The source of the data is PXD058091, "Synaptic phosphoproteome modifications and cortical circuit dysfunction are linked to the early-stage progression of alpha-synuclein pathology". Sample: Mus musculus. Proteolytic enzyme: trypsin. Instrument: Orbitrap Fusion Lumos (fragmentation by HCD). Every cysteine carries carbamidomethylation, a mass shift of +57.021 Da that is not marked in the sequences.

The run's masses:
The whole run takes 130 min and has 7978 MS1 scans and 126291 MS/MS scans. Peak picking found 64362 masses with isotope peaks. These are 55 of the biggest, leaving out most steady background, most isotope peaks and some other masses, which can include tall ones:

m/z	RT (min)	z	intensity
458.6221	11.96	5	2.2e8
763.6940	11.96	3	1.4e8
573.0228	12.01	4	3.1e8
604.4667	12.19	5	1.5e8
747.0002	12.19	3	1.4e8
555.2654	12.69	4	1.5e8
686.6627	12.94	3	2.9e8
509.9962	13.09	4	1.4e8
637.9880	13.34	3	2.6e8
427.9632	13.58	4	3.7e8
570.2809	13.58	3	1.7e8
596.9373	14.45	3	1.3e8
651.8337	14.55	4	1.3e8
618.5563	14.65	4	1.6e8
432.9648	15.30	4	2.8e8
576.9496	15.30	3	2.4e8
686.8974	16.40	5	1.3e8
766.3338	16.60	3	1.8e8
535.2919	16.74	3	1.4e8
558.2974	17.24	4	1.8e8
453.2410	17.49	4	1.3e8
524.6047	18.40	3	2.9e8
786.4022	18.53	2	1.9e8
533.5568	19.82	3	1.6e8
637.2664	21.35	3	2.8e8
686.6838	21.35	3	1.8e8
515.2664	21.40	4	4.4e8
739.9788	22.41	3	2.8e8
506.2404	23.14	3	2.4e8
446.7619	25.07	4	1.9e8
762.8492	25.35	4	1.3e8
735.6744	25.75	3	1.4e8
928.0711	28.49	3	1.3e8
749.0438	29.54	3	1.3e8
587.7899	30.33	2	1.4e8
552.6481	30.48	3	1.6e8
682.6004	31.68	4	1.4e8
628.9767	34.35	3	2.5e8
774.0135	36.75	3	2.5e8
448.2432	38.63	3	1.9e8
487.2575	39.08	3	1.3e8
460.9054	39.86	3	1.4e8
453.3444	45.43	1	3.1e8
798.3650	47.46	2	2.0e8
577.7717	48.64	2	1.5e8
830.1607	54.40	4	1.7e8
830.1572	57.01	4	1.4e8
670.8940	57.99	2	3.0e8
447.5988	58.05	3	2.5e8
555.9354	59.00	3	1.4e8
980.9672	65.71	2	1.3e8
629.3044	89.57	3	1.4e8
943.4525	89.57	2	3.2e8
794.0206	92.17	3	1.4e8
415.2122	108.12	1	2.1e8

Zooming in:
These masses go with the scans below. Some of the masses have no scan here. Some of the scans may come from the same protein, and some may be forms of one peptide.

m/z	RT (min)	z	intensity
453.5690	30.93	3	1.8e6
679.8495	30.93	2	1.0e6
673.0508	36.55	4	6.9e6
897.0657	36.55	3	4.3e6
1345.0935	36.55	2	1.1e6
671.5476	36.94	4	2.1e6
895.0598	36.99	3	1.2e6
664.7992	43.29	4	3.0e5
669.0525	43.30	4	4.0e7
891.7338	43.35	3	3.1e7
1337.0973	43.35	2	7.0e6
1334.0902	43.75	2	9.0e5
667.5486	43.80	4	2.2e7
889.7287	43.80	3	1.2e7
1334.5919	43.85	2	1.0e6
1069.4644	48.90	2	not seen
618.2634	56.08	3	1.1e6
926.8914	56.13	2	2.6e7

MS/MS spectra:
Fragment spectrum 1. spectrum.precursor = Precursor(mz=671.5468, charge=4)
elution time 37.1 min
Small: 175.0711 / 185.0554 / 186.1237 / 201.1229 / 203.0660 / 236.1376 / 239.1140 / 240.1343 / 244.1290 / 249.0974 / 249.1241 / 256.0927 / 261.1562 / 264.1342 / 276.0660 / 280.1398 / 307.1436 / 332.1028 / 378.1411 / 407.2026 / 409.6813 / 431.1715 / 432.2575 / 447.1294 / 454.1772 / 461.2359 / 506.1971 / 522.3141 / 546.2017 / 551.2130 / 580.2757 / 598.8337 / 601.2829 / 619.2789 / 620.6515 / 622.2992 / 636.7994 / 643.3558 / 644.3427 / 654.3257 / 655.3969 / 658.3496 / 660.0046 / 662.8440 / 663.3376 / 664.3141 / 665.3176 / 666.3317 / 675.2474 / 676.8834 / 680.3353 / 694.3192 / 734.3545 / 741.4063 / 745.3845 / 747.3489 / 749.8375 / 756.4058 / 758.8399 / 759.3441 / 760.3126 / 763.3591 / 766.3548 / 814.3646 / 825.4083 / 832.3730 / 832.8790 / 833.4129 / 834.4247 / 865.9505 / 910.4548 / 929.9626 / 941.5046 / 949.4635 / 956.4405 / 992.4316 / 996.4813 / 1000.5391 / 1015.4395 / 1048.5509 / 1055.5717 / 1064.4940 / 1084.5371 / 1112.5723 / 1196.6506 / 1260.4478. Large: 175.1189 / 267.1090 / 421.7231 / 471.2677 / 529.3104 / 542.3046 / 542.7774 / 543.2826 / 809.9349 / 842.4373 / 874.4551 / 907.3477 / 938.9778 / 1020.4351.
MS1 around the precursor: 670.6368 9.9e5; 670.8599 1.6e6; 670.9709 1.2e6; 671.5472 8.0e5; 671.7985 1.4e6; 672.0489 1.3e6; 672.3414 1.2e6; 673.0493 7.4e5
Likeliest peptide: DSAQKDDM(ox)IFEDCGNVPSEPKER (confidence 99%)
Identified fragments: 175.07 [a2]; 175.12 [y1]; 185.06 [b2-H2O]; 203.07 [b2]; 256.09 [b3-H2O]; 332.10 [internal CGN]; 421.72 [y7²⁺]; 431.17 [internal CGNV]; 432.26 [y3]; 447.13 [internal DCGN]; 454.18 [b8²⁺]; 529.31 [y4]; 636.80 [y11²⁺]; 658.35 [y5]; 694.32 [y12²⁺]; 745.38 [y6]; 749.84 [y13-H2O²⁺]; 758.84 [y13²⁺]; 759.34 [y13²⁺ M+1]; 760.31 [b7]; 825.41 [y7-NH3]; 832.37 [y14²⁺]; 832.88 [y14²⁺ M+1]; 842.44 [y7]; 907.35 [b8]; 941.50 [y8]; 992.43 [a9]; 1020.44 [b9]; 1112.57 [y10]
Looks chimeric with: NVDKNDEAEYVCIAENK (3+), giving 261.16 [y2]; 461.24 [y4]; 734.35 [y6]; 996.48 [y8]; 1015.44 [b9]

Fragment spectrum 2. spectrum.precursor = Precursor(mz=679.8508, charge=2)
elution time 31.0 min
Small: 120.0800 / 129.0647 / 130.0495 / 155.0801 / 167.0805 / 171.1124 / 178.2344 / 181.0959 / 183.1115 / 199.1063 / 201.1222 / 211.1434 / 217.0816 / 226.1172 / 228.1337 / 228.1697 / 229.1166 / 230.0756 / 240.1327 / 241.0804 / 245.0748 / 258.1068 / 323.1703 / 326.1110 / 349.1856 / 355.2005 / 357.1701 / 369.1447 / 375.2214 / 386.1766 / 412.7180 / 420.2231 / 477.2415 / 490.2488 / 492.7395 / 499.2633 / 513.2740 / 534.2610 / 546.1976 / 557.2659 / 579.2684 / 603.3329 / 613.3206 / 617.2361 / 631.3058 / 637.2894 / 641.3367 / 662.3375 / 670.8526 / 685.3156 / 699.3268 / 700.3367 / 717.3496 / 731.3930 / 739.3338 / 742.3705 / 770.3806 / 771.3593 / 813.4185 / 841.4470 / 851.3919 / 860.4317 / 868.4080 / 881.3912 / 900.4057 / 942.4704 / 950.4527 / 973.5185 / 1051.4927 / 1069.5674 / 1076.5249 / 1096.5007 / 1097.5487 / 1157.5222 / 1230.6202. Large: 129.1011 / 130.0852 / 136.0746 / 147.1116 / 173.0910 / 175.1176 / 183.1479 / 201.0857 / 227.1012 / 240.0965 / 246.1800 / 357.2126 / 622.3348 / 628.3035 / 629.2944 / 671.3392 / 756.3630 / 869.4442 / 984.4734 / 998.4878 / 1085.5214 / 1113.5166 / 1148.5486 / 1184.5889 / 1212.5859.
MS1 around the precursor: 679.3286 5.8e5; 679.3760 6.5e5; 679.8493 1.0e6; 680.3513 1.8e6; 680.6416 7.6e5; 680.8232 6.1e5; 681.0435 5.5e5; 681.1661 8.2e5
Likeliest peptide: DNRIEQLDEVK (confidence 99%)
Identified fragments: 129.10 [y1-H2O]; 130.09 [y1-NH3]; 147.11 [y1]; 201.12 [internal LD-CO]; 217.08 [internal DE-CO]; 228.17 [y2-H2O]; 229.12 [internal LD]; 230.08 [b2]; 240.10 [internal EQ-H2O]; 245.07 [internal DE]; 246.18 [y2]; 258.11 [internal EQ]; 357.21 [y3-H2O]; 375.22 [y3]; 386.18 [b3]; 490.25 [y4]; 492.74 [b8²⁺]; 499.26 [b4]; 513.27 [internal NRIE]; 557.27 [b9²⁺]; 603.33 [y5]; 613.32 [y10-H2O²⁺]; 622.33 [y10²⁺]; 628.30 [b5]; 671.34 [precursor-NH3²⁺]; 731.39 [y6]; 739.33 [b6-NH3]; 756.36 [b6]; 841.45 [a7]; 860.43 [y7]; 869.44 [b7]; 973.52 [y8]; 984.47 [b8]; 1085.52 [a9]; 1096.50 [b9-NH3]; 1113.52 [b9]; 1184.59 [a10]; 1212.59 [b10]

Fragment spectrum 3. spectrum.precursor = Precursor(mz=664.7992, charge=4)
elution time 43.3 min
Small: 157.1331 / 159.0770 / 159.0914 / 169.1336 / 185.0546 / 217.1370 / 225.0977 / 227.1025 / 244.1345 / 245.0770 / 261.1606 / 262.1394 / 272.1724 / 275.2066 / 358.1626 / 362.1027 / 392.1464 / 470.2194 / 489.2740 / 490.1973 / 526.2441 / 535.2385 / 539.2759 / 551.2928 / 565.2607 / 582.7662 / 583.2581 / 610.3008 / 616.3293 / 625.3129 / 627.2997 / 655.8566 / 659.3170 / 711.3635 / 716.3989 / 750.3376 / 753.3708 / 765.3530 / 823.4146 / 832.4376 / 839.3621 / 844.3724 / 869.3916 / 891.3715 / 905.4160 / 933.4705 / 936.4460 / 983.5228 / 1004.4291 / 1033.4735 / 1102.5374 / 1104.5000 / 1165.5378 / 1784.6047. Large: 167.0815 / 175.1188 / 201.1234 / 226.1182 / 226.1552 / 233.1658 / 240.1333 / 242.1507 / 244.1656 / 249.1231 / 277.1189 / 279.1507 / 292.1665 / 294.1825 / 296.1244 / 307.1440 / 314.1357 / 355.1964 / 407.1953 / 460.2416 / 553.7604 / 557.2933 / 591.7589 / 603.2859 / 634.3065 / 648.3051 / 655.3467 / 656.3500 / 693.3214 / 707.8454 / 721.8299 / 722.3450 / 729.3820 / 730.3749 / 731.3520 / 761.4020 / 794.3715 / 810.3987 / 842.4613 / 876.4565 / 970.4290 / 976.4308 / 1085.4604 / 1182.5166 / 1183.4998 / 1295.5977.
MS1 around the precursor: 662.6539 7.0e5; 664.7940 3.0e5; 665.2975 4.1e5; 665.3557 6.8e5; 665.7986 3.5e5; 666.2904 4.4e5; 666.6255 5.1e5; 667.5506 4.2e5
Likeliest peptide: YKDSAQKDDMIFEDCGN(-nh3)VPSEPK (confidence 70%)
Identified fragments: 159.08 [internal SA]; 226.16 [y2-H2O]; 227.10 [internal EP]; 233.17 [internal IF-CO]; 244.17 [y2]; 245.08 [internal ED]; 249.12 [internal FE-CO]; 261.16 [internal IF]; 277.12 [internal FE]; 279.15 [y5²⁺]; 292.17 [b2]; 296.12 [internal PSE-H2O]; 314.14 [internal PSE]; 355.20 [y3-H2O]; 362.10 [internal DDM]; 392.15 [internal FED]; 407.20 [b3]; 460.24 [y4]; 490.20 [internal KDDM]; 526.24 [b9²⁺]; 539.28 [y5-H2O]; 557.29 [y5]; 565.26 [b5]; 591.76 [b10²⁺]; 648.31 [b11²⁺]; 693.32 [b6]; 721.83 [b12²⁺]; 753.37 [y7]; 810.40 [y8]; 936.45 [b8]; 970.43 [y9]; 1033.47 [b9-H2O]; 1085.46 [y10]; 1182.52 [b10]; 1295.60 [b11]

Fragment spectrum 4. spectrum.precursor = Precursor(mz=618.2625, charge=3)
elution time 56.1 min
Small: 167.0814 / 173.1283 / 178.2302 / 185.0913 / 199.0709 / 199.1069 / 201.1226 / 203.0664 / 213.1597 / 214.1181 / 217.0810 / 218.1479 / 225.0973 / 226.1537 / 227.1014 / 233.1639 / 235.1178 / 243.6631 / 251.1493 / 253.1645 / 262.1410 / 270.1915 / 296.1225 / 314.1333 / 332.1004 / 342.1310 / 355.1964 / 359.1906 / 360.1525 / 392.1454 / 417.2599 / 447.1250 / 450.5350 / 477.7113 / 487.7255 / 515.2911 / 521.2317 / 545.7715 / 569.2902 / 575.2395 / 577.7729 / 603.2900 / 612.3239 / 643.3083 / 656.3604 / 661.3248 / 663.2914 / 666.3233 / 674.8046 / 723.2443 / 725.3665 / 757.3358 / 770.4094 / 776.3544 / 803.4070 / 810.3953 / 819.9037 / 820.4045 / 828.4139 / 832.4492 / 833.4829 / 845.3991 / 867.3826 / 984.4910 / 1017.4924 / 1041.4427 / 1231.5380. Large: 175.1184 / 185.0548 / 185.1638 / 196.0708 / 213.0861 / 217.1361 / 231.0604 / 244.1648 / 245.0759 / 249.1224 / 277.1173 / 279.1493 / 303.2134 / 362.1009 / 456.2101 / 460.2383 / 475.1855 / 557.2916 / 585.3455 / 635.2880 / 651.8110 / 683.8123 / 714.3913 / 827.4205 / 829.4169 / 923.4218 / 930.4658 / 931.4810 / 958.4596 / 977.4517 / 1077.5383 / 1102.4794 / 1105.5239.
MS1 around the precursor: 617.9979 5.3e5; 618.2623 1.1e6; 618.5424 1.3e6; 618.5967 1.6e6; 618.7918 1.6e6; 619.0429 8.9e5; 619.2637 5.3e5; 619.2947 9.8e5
Likeliest peptide: DDMIFEDCGNVPSEPK (confidence 99%)
Identified fragments: 203.07 [a2]; 226.15 [y2-H2O]; 231.06 [b2]; 244.16 [y2]; 279.15 [y5²⁺]; 296.12 [internal PSE-H2O]; 314.13 [internal PSE]; 332.10 [internal CGN]; 355.20 [y3-H2O]; 362.10 [b3]; 392.15 [internal FED]; 447.13 [internal DCGN]; 460.24 [y4]; 475.19 [b4]; 557.29 [y5]; 656.36 [y6]; 770.41 [y7]; 810.40 [y8-NH3]; 827.42 [y8]; 1102.48 [y10]
Looks chimeric with: LRFPAEDEFPDLSSHNNHM(ox)AK (4+), giving 218.15 [y2]; 270.19 [b2]; 417.26 [b3]; 585.35 [b5]; 714.39 [b6]; 829.42 [b7]; 867.38 [y7]; 958.46 [b8]; 1105.52 [b9]

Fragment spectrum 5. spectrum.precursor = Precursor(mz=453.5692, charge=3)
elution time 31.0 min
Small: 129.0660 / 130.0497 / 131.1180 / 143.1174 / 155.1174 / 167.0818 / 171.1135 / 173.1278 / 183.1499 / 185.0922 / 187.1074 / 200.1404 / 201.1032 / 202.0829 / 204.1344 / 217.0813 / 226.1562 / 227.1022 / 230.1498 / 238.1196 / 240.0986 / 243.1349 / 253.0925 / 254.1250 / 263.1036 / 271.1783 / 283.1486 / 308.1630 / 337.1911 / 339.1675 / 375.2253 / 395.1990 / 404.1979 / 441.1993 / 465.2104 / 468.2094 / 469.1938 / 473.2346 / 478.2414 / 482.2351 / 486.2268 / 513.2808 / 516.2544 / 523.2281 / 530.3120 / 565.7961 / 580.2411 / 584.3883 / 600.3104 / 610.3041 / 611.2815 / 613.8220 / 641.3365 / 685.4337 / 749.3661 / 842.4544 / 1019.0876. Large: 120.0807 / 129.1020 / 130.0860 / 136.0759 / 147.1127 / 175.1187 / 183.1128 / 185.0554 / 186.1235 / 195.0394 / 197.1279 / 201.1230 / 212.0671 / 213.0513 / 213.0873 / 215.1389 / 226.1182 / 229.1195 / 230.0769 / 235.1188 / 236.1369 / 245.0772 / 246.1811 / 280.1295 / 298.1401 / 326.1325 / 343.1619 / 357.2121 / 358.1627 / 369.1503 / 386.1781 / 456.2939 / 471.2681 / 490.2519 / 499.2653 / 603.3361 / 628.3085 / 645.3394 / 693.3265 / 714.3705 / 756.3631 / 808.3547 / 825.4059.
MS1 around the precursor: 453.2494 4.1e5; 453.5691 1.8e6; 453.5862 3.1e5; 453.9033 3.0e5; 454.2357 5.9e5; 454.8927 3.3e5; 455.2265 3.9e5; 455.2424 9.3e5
Same neutral mass as scan 2, in a different charge state and at about the same time. Recurring here: scan 2's b4, b5, b6, y1, y2, y3, y4 and y5.
Likeliest peptide: DNRIEQLDEVK (confidence 99%)
Identified fragments: 129.10 [y1-H2O]; 130.09 [y1-NH3]; 147.11 [y1]; 202.08 [a2]; 212.07 [b2-H2O]; 213.05 [b2-NH3]; 230.08 [b2]; 246.18 [y2]; 357.21 [y3-H2O]; 358.16 [internal LDE]; 369.15 [b3-NH3]; 375.23 [y3]; 386.18 [b3]; 471.27 [a4]; 482.24 [b4-NH3]; 490.25 [y4]; 499.27 [b4]; 513.28 [internal NRIE]; 600.31 [a5]; 603.34 [y5]; 611.28 [b5-NH3]; 613.82 [y10-NH3²⁺]; 628.31 [b5]; 714.37 [y6-NH3]; 756.36 [b6]

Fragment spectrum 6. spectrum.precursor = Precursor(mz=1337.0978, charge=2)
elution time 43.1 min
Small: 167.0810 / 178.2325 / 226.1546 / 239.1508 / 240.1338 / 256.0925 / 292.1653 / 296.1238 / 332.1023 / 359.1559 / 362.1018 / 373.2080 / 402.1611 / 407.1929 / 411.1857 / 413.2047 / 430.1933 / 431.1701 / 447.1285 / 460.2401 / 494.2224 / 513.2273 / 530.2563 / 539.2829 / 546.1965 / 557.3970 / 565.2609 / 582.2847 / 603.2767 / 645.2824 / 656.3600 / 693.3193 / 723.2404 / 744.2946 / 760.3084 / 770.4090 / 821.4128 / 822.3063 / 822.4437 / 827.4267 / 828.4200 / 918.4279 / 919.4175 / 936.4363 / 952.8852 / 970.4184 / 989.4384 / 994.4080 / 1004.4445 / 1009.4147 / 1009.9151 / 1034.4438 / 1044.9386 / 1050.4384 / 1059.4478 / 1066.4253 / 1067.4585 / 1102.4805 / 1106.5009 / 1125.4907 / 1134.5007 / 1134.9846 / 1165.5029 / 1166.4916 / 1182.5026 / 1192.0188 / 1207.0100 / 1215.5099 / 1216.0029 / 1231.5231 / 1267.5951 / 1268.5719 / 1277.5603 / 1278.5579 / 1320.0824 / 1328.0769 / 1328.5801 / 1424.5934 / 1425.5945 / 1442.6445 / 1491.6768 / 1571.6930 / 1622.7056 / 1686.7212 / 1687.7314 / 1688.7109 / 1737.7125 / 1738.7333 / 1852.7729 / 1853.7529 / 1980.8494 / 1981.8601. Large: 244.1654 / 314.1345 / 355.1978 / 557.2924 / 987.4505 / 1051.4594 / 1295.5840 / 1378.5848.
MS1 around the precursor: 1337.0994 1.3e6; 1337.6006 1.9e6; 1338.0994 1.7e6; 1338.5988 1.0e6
Relative to scan 4, this peptide measures about 820.42 Da heavier. Recurring here: that scan's y2, y4, y5, y6, y7, y8 and y10. Shifted by that mass: that scan's b2 to 1051.46 (b9 here), b3 to 1182.50 (b10 here), b4 to 1295.58 (b11 here).
Likeliest peptide: YKDSAQKDDMIFEDCGNVPSEPK (confidence 99%)
Identified fragments: 226.15 [y2-H2O]; 244.17 [y2]; 292.17 [b2]; 296.12 [internal PSE-H2O]; 314.13 [internal PSE]; 332.10 [internal CGN]; 355.20 [y3-H2O]; 359.16 [internal KDD]; 362.10 [internal DDM]; 373.21 [y3]; 402.16 [internal DSAQ]; 407.19 [b3]; 411.19 [internal PSEP]; 413.20 [internal VPSE]; 431.17 [internal CGNV]; 447.13 [internal DCGN]; 460.24 [y4]; 494.22 [b4]; 539.28 [y5-H2O]; 557.29 [y5]; 565.26 [b5]; 656.36 [y6]; 693.32 [b6]; 770.41 [y7]; 821.41 [b7]; 827.43 [y8]; 918.43 [b8-H2O]; 919.42 [b8-NH3]; 936.44 [b8]; 970.42 [y9-NH3]; 987.45 [y9]; 1009.41 [b17²⁺]; 1009.92 [b17²⁺ M+1]; 1034.44 [b9-NH3]; 1050.44 [b18-NH3²⁺]; 1051.46 [b9]; 1102.48 [y10]; 1125.49 [y20-NH3²⁺]; 1182.50 [b10]; 1207.01 [b21-NH3²⁺]; 1215.51 [b21²⁺]; 1216.00 [b21²⁺ M+1]; 1231.52 [y11]; 1267.60 [a11]; 1277.56 [b11-H2O]; 1278.56 [b11-NH3]; 1295.58 [b11]; 1328.08 [precursor-H2O²⁺]; 1328.58 [precursor-NH3²⁺]; 1378.58 [y12]; 1442.64 [b12]; 1491.68 [y13]; 1571.69 [b13]; 1622.71 [y14]; 1686.72 [b14]; 1687.73 [b14 M+1]; 1737.71 [y15]; 1852.77 [y16]; 1980.85 [y17]; 1981.86 [y17 M+1]

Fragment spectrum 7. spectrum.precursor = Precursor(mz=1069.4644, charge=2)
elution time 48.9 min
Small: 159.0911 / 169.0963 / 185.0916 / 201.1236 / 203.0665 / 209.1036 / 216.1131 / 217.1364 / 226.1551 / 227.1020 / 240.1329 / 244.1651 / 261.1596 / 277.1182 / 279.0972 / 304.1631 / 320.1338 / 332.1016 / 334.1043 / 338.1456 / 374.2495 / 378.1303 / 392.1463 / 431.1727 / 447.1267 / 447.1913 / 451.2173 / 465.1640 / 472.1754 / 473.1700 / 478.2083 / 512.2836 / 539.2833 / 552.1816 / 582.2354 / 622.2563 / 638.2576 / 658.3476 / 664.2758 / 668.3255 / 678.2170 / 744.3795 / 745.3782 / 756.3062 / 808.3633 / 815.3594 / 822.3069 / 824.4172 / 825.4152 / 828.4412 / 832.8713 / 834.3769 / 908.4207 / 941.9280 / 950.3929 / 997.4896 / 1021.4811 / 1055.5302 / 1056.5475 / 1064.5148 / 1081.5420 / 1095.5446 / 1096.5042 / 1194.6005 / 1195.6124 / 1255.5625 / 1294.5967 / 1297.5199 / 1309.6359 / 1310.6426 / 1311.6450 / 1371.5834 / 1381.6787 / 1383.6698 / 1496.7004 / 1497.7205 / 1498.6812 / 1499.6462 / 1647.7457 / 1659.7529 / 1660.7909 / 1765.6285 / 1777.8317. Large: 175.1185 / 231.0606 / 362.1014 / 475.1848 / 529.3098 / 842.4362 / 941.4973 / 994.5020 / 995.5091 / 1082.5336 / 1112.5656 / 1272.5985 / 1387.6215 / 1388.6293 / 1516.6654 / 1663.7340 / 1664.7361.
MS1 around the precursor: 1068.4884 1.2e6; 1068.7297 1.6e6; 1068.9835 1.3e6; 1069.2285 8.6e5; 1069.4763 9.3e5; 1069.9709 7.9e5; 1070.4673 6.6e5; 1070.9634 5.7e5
Compared with scan 4, the neutral mass is about 285.15 Da heavier. Shared peaks include scan 4's b2, b3 and b4. Shifted by that mass: scan 4's y2 to 529.31 (y4 here), y4 to 745.38 (y6 here), y5 to 842.44 (y7 here), y6 to 941.50 (y8 here), y8 to 1112.57 (y10 here).
Likeliest peptide: DDMIFEDCGNVPSEPKER (confidence 99%)
Identified fragments: 175.12 [y1]; 185.09 [internal PS]; 203.07 [a2]; 226.16 [internal PK]; 227.10 [internal EP]; 231.06 [b2]; 261.16 [internal IF]; 277.12 [internal FE]; 304.16 [y2]; 332.10 [internal CGN]; 334.10 [a3]; 362.10 [b3]; 392.15 [internal FED]; 431.17 [internal CGNV]; 447.13 [internal DCGN]; 447.19 [a4]; 475.18 [b4]; 512.28 [y4-NH3]; 529.31 [y4]; 539.28 [internal PSEPK]; 622.26 [b5]; 658.35 [y5]; 668.33 [internal PSEPKE]; 745.38 [y6]; 824.42 [y7-H2O]; 825.42 [y7-NH3]; 842.44 [y7]; 941.50 [y8]; 1095.54 [y10-NH3]; 1112.57 [y10]; 1255.56 [y11-NH3]; 1272.60 [y11]; 1387.62 [y12]; 1388.63 [y12 M+1]; 1499.65 [y13-NH3]; 1516.67 [y13]; 1663.73 [y14]; 1664.74 [y14 M+1]

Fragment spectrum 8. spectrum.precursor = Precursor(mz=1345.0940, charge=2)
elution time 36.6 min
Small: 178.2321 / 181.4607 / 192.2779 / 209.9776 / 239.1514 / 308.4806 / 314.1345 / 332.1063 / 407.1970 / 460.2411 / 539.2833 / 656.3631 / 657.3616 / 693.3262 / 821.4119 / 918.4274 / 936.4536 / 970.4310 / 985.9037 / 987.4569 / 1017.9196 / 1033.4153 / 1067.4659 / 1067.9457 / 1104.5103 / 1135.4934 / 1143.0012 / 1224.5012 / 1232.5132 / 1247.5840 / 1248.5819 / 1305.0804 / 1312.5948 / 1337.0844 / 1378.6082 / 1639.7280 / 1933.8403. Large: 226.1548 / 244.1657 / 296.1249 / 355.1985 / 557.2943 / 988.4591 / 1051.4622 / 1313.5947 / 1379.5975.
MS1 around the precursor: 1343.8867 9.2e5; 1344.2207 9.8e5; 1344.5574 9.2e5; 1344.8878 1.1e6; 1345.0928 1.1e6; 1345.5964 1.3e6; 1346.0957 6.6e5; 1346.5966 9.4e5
Relative to scan 6, the neutral mass is about 15.99 Da heavier. The peaks in common include scan 6's b8, b9, y2, y4, y5, y6, y9 and y12.
Likeliest peptide: YKDSAQKDDM(ox)IFEDCGNVPSEPK (confidence 99%)
Identified fragments: 226.15 [y2-H2O]; 244.17 [y2]; 296.12 [internal PSE-H2O]; 314.13 [internal PSE]; 355.20 [y3-H2O]; 407.20 [b3]; 460.24 [y4]; 539.28 [y5-H2O]; 557.29 [y5]; 656.36 [y6]; 693.33 [b6]; 821.41 [b7]; 918.43 [b8-H2O]; 936.45 [b8]; 970.43 [y9-NH3]; 987.46 [y9]; 988.46 [y9 M+1]; 1051.46 [b9]; 1378.61 [y12]

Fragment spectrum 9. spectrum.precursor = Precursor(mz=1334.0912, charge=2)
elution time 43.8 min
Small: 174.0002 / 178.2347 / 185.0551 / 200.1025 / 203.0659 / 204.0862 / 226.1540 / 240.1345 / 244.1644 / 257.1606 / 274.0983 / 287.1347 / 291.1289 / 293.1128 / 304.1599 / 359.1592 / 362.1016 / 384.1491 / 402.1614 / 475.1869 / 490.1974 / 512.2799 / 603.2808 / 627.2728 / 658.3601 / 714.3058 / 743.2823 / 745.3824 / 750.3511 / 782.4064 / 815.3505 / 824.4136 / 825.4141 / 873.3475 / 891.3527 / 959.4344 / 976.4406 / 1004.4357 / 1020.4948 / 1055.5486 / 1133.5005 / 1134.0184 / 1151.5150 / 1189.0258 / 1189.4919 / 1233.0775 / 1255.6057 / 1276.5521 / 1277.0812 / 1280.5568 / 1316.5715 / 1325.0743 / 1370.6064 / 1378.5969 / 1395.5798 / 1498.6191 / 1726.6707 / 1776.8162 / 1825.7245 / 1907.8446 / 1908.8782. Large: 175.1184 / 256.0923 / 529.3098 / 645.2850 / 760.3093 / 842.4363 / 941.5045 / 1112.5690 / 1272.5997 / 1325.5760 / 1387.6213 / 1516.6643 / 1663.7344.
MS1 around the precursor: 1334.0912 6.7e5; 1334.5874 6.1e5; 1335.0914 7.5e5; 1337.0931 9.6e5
Compared with scan 1, this peptide measures about 15.99 Da lighter. Shared peaks include scan 1's b7, y1, y4, y5, y6, y7, y8 and y10. Shifted by that mass: that scan's b8 to 891.35, b9 to 1004.44.
Likeliest peptide: DSAQKDDMIFEDCGNVPSEPKER (confidence 99%)
Identified fragments: 175.12 [y1]; 185.06 [b2-H2O]; 200.10 [internal AQ]; 203.07 [b2]; 226.15 [internal PK]; 256.09 [b3-H2O]; 257.16 [internal QK]; 274.10 [b3]; 287.13 [y2-NH3]; 304.16 [y2]; 362.10 [internal DDM]; 384.15 [b4-H2O]; 402.16 [b4]; 475.19 [internal DDMI]; 490.20 [internal KDDM]; 512.28 [y4-NH3]; 529.31 [y4]; 627.27 [b6-H2O]; 645.29 [b6]; 658.36 [y5]; 743.28 [b7-NH3]; 745.38 [y6]; 760.31 [b7]; 824.41 [y7-H2O]; 825.41 [y7-NH3]; 842.44 [y7]; 873.35 [b8-H2O]; 891.35 [b8]; 941.50 [y8]; 976.44 [a9]; 1004.44 [b9]; 1055.55 [y9]; 1112.57 [y10]; 1133.50 [y19²⁺]; 1151.52 [b10]; 1189.03 [y20-NH3²⁺]; 1272.60 [y11]; 1276.55 [y22²⁺]; 1280.56 [b11]; 1325.07 [precursor-H2O²⁺]; 1325.58 [precursor-NH3²⁺]; 1370.61 [y12-NH3]; 1387.62 [y12]; 1395.58 [b12]; 1516.66 [y13]; 1663.73 [y14]; 1726.67 [b15]; 1776.82 [y15]; 1825.72 [b16]; 1907.84 [y16]

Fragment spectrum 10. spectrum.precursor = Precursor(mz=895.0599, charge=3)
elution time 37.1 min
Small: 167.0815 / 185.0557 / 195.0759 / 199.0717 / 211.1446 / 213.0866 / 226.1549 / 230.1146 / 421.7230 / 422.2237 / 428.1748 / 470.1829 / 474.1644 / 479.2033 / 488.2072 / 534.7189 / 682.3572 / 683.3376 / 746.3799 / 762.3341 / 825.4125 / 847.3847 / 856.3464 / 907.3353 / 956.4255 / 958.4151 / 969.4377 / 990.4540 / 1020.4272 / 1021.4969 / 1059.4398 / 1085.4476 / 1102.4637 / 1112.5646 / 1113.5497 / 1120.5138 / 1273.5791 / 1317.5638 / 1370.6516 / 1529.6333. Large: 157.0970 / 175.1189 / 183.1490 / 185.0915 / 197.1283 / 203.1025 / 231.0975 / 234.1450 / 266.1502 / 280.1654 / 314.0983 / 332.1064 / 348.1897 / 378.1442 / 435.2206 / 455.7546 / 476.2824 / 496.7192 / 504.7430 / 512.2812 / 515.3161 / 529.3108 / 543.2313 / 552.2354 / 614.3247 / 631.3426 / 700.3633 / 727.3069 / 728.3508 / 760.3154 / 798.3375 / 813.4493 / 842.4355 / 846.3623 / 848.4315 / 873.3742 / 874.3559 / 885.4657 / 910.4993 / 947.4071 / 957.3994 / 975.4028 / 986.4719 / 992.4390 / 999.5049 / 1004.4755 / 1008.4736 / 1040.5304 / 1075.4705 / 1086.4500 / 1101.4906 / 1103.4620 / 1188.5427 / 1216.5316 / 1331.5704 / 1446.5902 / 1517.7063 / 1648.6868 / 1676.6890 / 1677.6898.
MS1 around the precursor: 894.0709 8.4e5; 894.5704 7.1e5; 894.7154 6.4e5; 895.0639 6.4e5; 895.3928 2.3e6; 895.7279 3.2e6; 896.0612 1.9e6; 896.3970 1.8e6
The same neutral mass as scan 1, in a different charge state and at about the same time. Recurring here: scan 1's b7, b8, b9, y1, y4, y7, y7²⁺ and y10.
Likeliest peptide: DSAQKDDM(ox)IFEDCGNVPSEPKER (confidence 90%)
Identified fragments: 175.12 [y1]; 185.06 [b2-H2O]; 421.72 [y7²⁺]; 512.28 [y4-NH3]; 529.31 [y4]; 728.35 [y6-NH3]; 760.32 [b7]; 825.41 [y7-NH3]; 842.44 [y7]; 907.34 [b8]; 956.43 [b9-CH4SO]; 992.44 [a9]; 1020.43 [b9]; 1112.56 [y10]

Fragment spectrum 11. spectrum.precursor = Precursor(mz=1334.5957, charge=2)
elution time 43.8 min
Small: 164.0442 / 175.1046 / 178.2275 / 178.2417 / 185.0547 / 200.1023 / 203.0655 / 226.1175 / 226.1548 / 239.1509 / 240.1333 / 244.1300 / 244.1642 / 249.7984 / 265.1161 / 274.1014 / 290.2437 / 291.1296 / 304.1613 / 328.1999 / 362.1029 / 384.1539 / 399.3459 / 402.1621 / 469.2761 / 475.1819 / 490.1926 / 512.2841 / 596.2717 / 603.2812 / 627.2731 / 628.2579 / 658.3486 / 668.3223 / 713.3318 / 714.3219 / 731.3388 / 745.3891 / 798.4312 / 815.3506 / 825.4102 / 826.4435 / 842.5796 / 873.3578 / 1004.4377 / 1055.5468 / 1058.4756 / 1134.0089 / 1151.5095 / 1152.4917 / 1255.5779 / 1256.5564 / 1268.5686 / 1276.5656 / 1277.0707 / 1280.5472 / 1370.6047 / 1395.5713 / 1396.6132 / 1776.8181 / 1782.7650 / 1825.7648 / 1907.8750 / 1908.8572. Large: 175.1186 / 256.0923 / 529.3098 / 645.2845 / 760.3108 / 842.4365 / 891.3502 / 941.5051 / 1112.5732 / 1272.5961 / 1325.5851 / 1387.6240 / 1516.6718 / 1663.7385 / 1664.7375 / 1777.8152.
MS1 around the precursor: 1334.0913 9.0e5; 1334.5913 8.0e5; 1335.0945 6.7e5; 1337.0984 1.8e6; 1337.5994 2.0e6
Likeliest peptide: DSAQKDDMIFEDCGNVPSEPKER picked at isotope +1 (confidence 99%)
Identified fragments: 175.12 [y1]; 185.05 [b2-H2O]; 200.10 [internal AQ]; 203.07 [b2]; 226.15 [internal PK]; 244.13 [internal KD]; 256.09 [b3-H2O]; 274.10 [b3]; 304.16 [y2]; 328.20 [internal AQK]; 362.10 [internal DDM]; 384.15 [b4-H2O]; 402.16 [b4]; 475.18 [internal DDMI]; 512.28 [y4-NH3]; 529.31 [y4]; 627.27 [b6-H2O]; 628.26 [b6-NH3]; 645.28 [b6]; 658.35 [y5]; 668.32 [internal PSEPKE]; 745.39 [y6]; 760.31 [b7]; 825.41 [y7-NH3]; 842.44 [y7]; 891.35 [b8]; 941.51 [y8]; 1004.44 [b9]; 1055.55 [y9]; 1112.57 [y10]; 1151.51 [b10]; 1255.58 [y11-NH3]; 1272.60 [y11]; 1276.57 [y22²⁺]; 1277.07 [y22²⁺ M+1]; 1280.55 [b11]; 1325.59 [precursor-NH3²⁺]; 1370.60 [y12-NH3]; 1387.62 [y12]; 1395.57 [b12]; 1516.67 [y13]; 1663.74 [y14]; 1664.74 [y14 M+1]; 1776.82 [y15]; 1777.82 [y15 M+1]; 1907.88 [y16]

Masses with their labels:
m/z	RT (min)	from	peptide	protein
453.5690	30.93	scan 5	DNRIEQLDEVK	Nisch
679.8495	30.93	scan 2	DNRIEQLDEVK	Nisch
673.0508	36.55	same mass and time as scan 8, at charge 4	YKDSAQKDDM(ox)IFEDCGNVPSEPK	Atp1b1
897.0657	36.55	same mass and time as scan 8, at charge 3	YKDSAQKDDM(ox)IFEDCGNVPSEPK	Atp1b1
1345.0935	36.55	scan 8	YKDSAQKDDM(ox)IFEDCGNVPSEPK	Atp1b1
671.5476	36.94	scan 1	DSAQKDDM(ox)IFEDCGNVPSEPKER	Atp1b1
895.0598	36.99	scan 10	DSAQKDDM(ox)IFEDCGNVPSEPKER	Atp1b1
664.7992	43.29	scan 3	YKDSAQKDDMIFEDCGN(-nh3)VPSEPK (uncertain)	Atp1b1, if the peptide is right
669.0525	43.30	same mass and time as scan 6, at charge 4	YKDSAQKDDMIFEDCGNVPSEPK	Atp1b1
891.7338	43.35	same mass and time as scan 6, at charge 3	YKDSAQKDDMIFEDCGNVPSEPK	Atp1b1
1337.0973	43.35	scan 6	YKDSAQKDDMIFEDCGNVPSEPK	Atp1b1
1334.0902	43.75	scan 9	DSAQKDDMIFEDCGNVPSEPKER	Atp1b1
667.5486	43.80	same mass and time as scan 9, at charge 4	DSAQKDDMIFEDCGNVPSEPKER	Atp1b1
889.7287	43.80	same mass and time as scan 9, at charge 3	DSAQKDDMIFEDCGNVPSEPKER	Atp1b1
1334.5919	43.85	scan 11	DSAQKDDMIFEDCGNVPSEPKER picked at isotope +1	Atp1b1
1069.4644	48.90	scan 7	DDMIFEDCGNVPSEPKER	Atp1b1
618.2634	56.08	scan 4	DDMIFEDCGNVPSEPK	Atp1b1
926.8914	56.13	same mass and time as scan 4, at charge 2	DDMIFEDCGNVPSEPK	Atp1b1

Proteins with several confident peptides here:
- Scans 1, 4, 6, 7, 8, 9, 10 and 11: 4 peptides of Sodium/potassium-transporting ATPase subunit beta-1 (Atp1b1, P14094). These scans cover residues 112-136 of its 304 residues. Scan 3 may belong here too.